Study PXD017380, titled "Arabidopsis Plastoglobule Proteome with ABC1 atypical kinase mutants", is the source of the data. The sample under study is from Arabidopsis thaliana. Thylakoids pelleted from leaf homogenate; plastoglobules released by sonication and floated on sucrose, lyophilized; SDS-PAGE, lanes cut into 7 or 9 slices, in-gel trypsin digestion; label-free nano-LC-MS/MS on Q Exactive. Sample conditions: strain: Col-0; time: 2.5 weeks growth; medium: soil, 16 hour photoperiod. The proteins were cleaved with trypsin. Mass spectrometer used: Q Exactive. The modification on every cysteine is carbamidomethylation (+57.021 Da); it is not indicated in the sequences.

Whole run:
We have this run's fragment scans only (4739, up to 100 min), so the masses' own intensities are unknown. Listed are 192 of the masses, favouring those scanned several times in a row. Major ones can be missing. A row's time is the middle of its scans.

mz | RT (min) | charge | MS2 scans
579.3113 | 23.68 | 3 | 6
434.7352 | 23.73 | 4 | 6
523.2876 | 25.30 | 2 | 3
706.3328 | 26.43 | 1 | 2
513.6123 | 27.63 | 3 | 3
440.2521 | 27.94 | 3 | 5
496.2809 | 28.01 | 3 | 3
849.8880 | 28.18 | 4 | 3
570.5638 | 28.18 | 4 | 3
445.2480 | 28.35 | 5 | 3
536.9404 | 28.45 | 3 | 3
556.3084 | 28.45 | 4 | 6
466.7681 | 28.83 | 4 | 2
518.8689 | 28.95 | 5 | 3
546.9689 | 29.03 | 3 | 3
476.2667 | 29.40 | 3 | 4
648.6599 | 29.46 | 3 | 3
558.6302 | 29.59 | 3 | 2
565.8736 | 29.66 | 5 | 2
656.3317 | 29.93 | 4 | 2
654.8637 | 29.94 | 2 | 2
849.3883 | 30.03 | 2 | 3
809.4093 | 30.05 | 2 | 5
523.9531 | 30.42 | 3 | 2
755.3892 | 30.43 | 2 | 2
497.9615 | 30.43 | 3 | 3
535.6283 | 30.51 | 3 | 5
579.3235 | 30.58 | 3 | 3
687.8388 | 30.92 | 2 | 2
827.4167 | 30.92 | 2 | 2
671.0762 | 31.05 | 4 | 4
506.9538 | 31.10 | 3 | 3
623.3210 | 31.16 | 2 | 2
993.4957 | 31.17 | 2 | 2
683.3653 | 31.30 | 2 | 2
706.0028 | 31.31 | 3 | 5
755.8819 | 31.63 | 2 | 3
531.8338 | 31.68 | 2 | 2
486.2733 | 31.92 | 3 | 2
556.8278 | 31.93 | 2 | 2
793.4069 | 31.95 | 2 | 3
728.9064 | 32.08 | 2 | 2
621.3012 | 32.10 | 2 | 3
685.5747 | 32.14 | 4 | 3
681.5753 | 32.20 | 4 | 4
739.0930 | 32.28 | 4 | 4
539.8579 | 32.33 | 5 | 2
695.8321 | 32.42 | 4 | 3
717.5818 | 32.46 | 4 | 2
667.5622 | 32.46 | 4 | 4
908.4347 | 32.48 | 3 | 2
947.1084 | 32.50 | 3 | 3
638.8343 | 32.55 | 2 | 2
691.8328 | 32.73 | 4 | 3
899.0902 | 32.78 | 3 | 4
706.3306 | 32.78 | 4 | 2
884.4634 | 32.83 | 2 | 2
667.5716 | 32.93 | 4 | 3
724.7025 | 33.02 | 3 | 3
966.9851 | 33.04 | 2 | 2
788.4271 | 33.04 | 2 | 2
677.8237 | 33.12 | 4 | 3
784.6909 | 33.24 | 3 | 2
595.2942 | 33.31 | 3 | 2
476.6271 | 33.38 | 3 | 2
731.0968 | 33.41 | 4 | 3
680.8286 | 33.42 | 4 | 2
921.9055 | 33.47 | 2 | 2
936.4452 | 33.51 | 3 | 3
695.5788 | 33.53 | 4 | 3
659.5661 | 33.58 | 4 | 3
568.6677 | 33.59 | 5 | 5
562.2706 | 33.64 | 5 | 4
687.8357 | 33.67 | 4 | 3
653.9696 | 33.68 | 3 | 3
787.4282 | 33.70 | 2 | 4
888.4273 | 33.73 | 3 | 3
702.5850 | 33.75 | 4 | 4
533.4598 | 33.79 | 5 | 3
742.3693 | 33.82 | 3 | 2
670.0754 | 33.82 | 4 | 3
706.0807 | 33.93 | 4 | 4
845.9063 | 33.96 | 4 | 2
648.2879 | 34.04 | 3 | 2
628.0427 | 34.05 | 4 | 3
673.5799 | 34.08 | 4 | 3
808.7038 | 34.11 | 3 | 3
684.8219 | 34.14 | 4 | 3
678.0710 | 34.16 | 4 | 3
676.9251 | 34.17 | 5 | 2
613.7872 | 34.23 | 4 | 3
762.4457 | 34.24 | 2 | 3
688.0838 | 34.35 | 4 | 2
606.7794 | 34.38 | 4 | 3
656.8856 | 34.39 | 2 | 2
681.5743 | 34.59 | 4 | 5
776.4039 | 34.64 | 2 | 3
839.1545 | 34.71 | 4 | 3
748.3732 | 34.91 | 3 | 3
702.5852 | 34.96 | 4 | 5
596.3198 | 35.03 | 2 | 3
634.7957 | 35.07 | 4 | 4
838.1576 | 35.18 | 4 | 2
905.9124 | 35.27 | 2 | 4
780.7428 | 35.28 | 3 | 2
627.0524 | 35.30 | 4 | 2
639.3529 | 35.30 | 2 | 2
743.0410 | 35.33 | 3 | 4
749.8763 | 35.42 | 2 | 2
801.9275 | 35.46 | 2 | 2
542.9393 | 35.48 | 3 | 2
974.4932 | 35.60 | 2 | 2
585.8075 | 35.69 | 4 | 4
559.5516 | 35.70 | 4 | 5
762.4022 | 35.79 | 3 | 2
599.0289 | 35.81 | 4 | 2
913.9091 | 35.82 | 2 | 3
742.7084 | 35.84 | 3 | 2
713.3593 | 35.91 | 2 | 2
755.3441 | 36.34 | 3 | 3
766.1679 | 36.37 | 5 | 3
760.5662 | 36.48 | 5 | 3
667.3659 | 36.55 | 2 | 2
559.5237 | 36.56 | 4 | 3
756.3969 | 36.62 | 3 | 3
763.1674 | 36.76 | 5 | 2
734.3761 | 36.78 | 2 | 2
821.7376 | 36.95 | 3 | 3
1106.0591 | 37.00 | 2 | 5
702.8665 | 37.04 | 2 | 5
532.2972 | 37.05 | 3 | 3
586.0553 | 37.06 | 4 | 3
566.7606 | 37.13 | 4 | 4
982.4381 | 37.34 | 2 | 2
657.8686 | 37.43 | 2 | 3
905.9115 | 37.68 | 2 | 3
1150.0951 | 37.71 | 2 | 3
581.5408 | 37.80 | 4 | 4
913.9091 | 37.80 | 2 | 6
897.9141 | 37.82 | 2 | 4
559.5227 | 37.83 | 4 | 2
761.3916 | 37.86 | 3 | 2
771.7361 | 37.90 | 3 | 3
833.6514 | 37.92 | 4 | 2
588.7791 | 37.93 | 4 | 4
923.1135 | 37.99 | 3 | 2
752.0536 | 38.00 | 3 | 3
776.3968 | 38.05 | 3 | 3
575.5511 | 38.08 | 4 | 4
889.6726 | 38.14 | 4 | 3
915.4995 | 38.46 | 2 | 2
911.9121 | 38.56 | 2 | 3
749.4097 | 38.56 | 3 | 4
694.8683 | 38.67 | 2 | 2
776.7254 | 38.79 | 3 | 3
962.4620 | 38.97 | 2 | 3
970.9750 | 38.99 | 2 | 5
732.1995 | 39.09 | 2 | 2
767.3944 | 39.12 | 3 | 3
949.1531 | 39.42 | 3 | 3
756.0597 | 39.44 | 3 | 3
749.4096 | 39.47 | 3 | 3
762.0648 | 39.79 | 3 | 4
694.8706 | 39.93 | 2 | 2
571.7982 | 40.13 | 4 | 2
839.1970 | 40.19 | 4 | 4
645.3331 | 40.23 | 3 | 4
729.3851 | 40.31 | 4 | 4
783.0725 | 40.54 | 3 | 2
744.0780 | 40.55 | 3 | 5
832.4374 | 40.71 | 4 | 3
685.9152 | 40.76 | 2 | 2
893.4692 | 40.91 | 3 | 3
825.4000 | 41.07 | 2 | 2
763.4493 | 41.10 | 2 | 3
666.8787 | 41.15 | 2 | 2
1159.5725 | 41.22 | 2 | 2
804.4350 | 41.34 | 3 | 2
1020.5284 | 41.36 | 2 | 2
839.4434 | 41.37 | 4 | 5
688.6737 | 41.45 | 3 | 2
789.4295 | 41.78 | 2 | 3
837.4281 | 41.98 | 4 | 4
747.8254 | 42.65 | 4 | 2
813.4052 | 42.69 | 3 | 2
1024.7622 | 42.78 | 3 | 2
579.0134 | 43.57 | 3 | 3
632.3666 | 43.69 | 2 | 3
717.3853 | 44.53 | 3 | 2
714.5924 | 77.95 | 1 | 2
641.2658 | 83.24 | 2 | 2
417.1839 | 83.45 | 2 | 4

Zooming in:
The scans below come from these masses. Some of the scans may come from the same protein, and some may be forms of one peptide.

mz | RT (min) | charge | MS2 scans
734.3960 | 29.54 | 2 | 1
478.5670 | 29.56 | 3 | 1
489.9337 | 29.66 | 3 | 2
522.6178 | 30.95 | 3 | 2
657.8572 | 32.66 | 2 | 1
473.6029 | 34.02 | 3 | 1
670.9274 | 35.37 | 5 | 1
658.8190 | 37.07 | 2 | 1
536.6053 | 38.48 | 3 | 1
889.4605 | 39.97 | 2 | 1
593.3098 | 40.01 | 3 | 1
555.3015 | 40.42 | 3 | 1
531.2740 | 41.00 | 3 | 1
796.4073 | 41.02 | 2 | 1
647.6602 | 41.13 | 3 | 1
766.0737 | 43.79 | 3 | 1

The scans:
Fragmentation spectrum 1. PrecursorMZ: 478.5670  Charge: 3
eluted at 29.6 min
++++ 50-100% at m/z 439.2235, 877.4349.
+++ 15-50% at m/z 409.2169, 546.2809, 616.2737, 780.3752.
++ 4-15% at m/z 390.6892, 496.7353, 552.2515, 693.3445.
Putative peptide: LAQEDPSFHFSR
How sure: 0.99
Protein: Elongation factor G, chloroplastic (CPEFG, Q9SI75)
Fragment annotation: 409.2169 y3, 546.2809 y4, 693.3445 y5, 780.3752 y6, 390.6892 y6²⁺, 877.4349 y7, 439.2235 y7²⁺, 496.7353 y8²⁺, 552.2515 y9-H2O²⁺, 616.2737 y10-H2O²⁺

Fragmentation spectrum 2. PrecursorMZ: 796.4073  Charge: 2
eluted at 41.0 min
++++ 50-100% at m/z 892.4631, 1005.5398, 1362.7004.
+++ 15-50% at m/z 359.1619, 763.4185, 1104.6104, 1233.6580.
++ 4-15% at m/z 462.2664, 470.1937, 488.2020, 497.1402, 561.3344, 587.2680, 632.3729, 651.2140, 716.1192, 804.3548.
Putative peptide: TQEEVIEMAVSSIR
How sure: 0.99
Protein: Methylthioalkylmalate synthase 1, chloroplastic (MAM1, Q9FG67) (or a close relative)
Fragment annotation: 462.2664 y4, 561.3344 y5, 632.3729 y6, 763.4185 y7, 892.4631 y8, 1005.5398 y9, 1104.6104 y10, 1233.6580 y11, 1362.7004 y12, 359.1619 b3, 488.2020 b4, 587.2680 b5, 470.1937 b4-H2O

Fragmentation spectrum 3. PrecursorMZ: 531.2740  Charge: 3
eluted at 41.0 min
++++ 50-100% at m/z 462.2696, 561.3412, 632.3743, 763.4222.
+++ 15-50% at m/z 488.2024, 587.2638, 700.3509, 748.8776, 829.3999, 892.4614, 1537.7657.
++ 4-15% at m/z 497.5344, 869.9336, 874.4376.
The same neutral mass as scan 2, in a different charge state and at about the same time. Recurring here: that scan's b4, b5, y4, y5, y6, y7 and y8.
Putative peptide: TQEEVIEMAVSSIR
How sure: 0.99
Protein: Methylthioalkylmalate synthase 1, chloroplastic (MAM1, Q9FG67) (or a close relative)
Fragment annotation: 462.2696 y4, 561.3412 y5, 632.3743 y6, 763.4222 y7, 892.4614 y8, 488.2024 b4, 587.2638 b5, 700.3509 b6, 829.3999 b7, 874.4376 y8-H2O

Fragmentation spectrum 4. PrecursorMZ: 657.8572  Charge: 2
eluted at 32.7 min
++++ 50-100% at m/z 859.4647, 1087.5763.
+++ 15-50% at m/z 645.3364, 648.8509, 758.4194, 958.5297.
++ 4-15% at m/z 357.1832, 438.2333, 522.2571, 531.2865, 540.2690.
Putative peptide: QVEVTINGIGER
How sure: 0.99
Protein: Methylthioalkylmalate synthase 1, chloroplastic (MAM1, Q9FG67) (or a close relative)
Fragment annotation: 531.2865 y5, 645.3364 y6, 758.4194 y7, 859.4647 y8, 958.5297 y9, 1087.5763 y10, 357.1832 b3, 438.2333 b4-H2O, 540.2690 b5-NH3, 648.8509 parent-H2O²⁺

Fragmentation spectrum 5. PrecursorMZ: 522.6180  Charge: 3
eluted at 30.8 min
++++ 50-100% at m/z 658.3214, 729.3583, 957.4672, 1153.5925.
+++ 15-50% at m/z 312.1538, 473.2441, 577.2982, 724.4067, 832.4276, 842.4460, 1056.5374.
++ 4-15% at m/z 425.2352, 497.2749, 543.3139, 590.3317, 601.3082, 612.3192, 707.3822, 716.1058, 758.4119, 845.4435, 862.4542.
Putative peptide: NLGKPVDLAGQYYK
How sure: 0.99
Protein: Imidazole glycerol phosphate synthase hisHF, chloroplastic (HISN4, Q9SZ30)
Fragment annotation: 473.2441 y3, 601.3082 y4, 658.3214 y5, 729.3583 y6, 842.4460 y7, 957.4672 y8, 1056.5374 y9, 1153.5925 y10, 577.2982 y10²⁺, 724.4067 b7, 707.3822 b7-NH3, 312.1538 int PVD

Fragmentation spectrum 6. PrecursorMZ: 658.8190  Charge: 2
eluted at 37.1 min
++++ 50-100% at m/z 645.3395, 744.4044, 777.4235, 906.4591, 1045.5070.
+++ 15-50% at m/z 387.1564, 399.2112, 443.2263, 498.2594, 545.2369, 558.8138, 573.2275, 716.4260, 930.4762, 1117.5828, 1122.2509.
Putative peptide: DGVDWVFVDHK
How sure: 0.99
Protein: Starch synthase 1, chloroplastic/amyloplastic (SS1, Q9FNF2)
Fragment annotation: 498.2594 y4, 645.3395 y5, 744.4044 y6, 930.4762 y7, 1045.5070 y8, 387.1564 b4, 573.2275 b5, 545.2369 a5

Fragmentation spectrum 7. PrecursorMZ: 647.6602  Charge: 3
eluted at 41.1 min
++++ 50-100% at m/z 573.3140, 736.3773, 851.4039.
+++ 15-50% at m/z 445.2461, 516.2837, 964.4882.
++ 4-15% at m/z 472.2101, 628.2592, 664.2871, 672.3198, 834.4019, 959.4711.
Putative peptide: SSTSDSVVTLLDYGAGNVR
How sure: 0.90
Protein: Imidazole glycerol phosphate synthase hisHF, chloroplastic (HISN4, Q9SZ30)
Fragment annotation: 445.2461 y4, 516.2837 y5, 573.3140 y6, 736.3773 y7, 851.4039 y8, 964.4882 y9, 664.2871 b7, 959.4711 b10-H2O

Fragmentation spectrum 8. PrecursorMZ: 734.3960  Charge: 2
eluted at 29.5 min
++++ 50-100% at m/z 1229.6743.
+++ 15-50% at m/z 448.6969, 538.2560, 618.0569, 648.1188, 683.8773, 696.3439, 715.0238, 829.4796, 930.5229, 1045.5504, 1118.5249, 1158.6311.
Putative peptide: THALDTGEAVNVLK
How sure: 0.99
Protein: Starch synthase 1, chloroplastic/amyloplastic (SS1, Q9FNF2)
Fragment annotation: 829.4796 y8, 930.5229 y9, 1045.5504 y10, 1158.6311 y11, 1229.6743 y12, 683.8773 y13²⁺, 538.2560 b5, 696.3439 b7

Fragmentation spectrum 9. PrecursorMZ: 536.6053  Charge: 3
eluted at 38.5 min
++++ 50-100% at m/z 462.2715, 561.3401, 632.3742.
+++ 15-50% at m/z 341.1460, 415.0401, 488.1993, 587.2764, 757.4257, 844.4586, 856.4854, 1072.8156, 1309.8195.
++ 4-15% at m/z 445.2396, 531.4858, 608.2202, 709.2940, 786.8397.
Relative to scan 3, the neutral mass is about 15.99 Da heavier. Shared peaks include scan 3's b4, b5, y4, y5 and y6.
Putative peptide: TQEEVIEM(+15.99)AVSSIR
How sure: 0.90
Protein: Methylthioalkylmalate synthase 1, chloroplastic (MAM1, Q9FG67) (or a close relative)
Fragment annotation: 462.2715 y4, 561.3401 y5, 632.3742 y6, 488.1993 b4, 587.2764 b5, 445.2396 y4-NH3, 844.4586 y8-CH4SO, 341.1460 b3-H2O

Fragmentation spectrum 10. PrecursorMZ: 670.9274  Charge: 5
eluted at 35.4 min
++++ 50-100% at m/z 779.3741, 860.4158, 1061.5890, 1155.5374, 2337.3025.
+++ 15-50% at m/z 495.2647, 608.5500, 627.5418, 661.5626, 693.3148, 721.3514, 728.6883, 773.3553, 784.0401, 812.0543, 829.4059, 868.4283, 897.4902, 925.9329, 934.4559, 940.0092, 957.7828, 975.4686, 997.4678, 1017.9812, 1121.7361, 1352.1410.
Putative peptide: unassigned

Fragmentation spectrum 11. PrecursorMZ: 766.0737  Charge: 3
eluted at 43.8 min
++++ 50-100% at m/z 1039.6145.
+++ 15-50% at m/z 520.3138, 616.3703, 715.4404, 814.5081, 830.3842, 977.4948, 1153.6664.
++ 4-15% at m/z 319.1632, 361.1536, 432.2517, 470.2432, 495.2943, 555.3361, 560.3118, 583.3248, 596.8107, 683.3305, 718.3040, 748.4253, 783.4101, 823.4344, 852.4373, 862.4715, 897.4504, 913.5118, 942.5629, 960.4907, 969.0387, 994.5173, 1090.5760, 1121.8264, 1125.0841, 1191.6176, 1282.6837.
Putative peptide: VNM(+15.99)PPGAFIAENPQVVALLDGK
How sure: 0.99
Protein: Allene oxide synthase, chloroplastic (CYP74A, Q96242)
Fragment annotation: 319.1632 y3, 432.2517 y4, 616.3703 y6, 715.4404 y7, 814.5081 y8, 942.5629 y9, 1039.6145 y10, 520.3138 y10²⁺, 1153.6664 y11, 1282.6837 y12, 361.1536 b3, 683.3305 b7, 830.3842 b8, 862.4715 y17-H2O²⁺, 1090.5760 y21-NH3²⁺, 470.2432 int PPGAF, 495.2943 int PQVVA, 583.3248 int PPGAFI

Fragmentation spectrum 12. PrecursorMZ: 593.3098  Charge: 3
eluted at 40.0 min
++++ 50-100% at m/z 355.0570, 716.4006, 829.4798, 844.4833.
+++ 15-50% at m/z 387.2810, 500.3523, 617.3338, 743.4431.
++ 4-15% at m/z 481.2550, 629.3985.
Putative peptide: SFATNLDNATNELVIR
How sure: 0.90
Protein: Glucose-6-phosphate 1-dehydrogenase 1, chloroplastic (G6PD1, Q43727)
Fragment annotation: 500.3523 y4, 629.3985 y5, 743.4431 y6, 844.4833 y7

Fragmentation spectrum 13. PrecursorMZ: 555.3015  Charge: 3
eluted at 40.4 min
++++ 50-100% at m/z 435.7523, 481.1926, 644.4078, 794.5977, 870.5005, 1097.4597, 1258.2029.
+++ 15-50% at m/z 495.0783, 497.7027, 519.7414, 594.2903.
Putative peptide: STYEILSPEDIGIVK
How sure: 0.60
Protein: Methylthioalkylmalate synthase 1, chloroplastic (MAM1, Q9FG67) (or a close relative), if the peptide is right
Fragment annotation: 644.4078 y6, 870.5005 y8, 435.7523 y8²⁺, 481.1926 b4

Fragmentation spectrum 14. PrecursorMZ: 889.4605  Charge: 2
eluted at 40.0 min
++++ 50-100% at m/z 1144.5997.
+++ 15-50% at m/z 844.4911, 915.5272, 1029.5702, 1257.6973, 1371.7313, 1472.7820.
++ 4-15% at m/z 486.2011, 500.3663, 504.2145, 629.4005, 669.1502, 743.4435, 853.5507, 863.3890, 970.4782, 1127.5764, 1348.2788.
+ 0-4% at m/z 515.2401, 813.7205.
Same neutral mass as scan 12, in a different charge state and at about the same time. Shared peaks include scan 12's y5, y6 and y7.
Putative peptide: SFATNLDNATNELVIR
How sure: 0.99
Protein: Glucose-6-phosphate 1-dehydrogenase 1, chloroplastic (G6PD1, Q43727)
Fragment annotation: 629.4005 y5, 743.4435 y6, 844.4911 y7, 915.5272 y8, 1029.5702 y9, 1144.5997 y10, 1257.6973 y11, 1371.7313 y12, 1472.7820 y13, 863.3890 b8, 1127.5764 y10-NH3, 504.2145 b5-NH3

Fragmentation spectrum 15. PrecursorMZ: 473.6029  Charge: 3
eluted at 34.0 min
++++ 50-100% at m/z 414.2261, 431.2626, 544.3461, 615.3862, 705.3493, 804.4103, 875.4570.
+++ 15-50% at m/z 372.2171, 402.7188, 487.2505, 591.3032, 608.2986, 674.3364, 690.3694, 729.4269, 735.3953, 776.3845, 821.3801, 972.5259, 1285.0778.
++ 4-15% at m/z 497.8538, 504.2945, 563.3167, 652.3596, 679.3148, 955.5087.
Putative peptide: VPHIGWNALQVGK
How sure: 0.99
Protein: Imidazole glycerol phosphate synthase hisHF, chloroplastic (HISN4, Q9SZ30)
Fragment annotation: 431.2626 y4, 544.3461 y5, 615.3862 y6, 729.4269 y7, 972.5259 y9, 504.2945 b5, 690.3694 b6, 804.4103 b7, 402.7188 b7²⁺, 875.4570 b8, 955.5087 y9-NH3, 591.3032 int PHIGW, 705.3493 int PHIGWN

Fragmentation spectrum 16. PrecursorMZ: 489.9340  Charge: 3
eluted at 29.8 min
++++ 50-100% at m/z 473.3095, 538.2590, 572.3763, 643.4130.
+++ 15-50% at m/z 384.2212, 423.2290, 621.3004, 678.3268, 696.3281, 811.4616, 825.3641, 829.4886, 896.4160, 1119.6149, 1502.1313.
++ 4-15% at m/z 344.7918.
The same neutral mass as scan 8, at another charge and at about the same time. Recurring here: scan 8's b5, b7 and y8.
Putative peptide: THALDTGEAVNVLK
How sure: 0.98
Protein: Starch synthase 1, chloroplastic/amyloplastic (SS1, Q9FNF2)
Fragment annotation: 473.3095 y4, 572.3763 y5, 643.4130 y6, 829.4886 y8, 423.2290 b4, 538.2590 b5, 696.3281 b7, 825.3641 b8, 896.4160 b9, 811.4616 y8-H2O, 621.3004 b6-H2O, 678.3268 b7-H2O, 384.2212 int AVNV

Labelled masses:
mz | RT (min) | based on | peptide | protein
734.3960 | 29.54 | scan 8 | THALDTGEAVNVLK | SS1
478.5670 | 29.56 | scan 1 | LAQEDPSFHFSR | CPEFG
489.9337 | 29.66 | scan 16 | THALDTGEAVNVLK | SS1
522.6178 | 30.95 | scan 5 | NLGKPVDLAGQYYK | HISN4
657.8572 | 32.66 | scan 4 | QVEVTINGIGER | MAM1 (or a close relative)
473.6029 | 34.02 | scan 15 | VPHIGWNALQVGK | HISN4
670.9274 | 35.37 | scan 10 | unknown | -
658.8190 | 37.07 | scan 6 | DGVDWVFVDHK | SS1
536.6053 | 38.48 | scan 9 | TQEEVIEM(+15.99)AVSSIR | MAM1 (or a close relative)
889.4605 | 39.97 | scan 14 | SFATNLDNATNELVIR | G6PD1
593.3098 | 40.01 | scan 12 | SFATNLDNATNELVIR | G6PD1
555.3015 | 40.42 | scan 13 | STYEILSPEDIGIVK (uncertain) | MAM1 (or a close relative), if the peptide is right
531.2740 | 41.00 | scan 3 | TQEEVIEMAVSSIR | MAM1 (or a close relative)
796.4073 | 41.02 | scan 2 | TQEEVIEMAVSSIR | MAM1 (or a close relative)
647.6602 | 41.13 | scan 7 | SSTSDSVVTLLDYGAGNVR | HISN4
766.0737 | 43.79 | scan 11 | VNM(+15.99)PPGAFIAENPQVVALLDGK | CYP74A

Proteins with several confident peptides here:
- Scans 2, 3, 4 and 9: 2 peptides of Methylthioalkylmalate synthase 1, chloroplastic (MAM1, Q9FG67). These scans cover residues 203-216 and 314-325 of its 506 residues. Each could also come from a close relative. Scan 13 may belong here too.
- Scans 5, 7 and 15: 3 peptides of Imidazole glycerol phosphate synthase hisHF, chloroplastic (HISN4, Q9SZ30). These scans cover residues 57-75, 178-190 and 319-332 of its 592 residues.
- Scans 6, 8 and 16: 2 peptides of Starch synthase 1, chloroplastic/amyloplastic (SS1, Q9FNF2). These scans cover residues 224-234 and 354-367 of its 652 residues.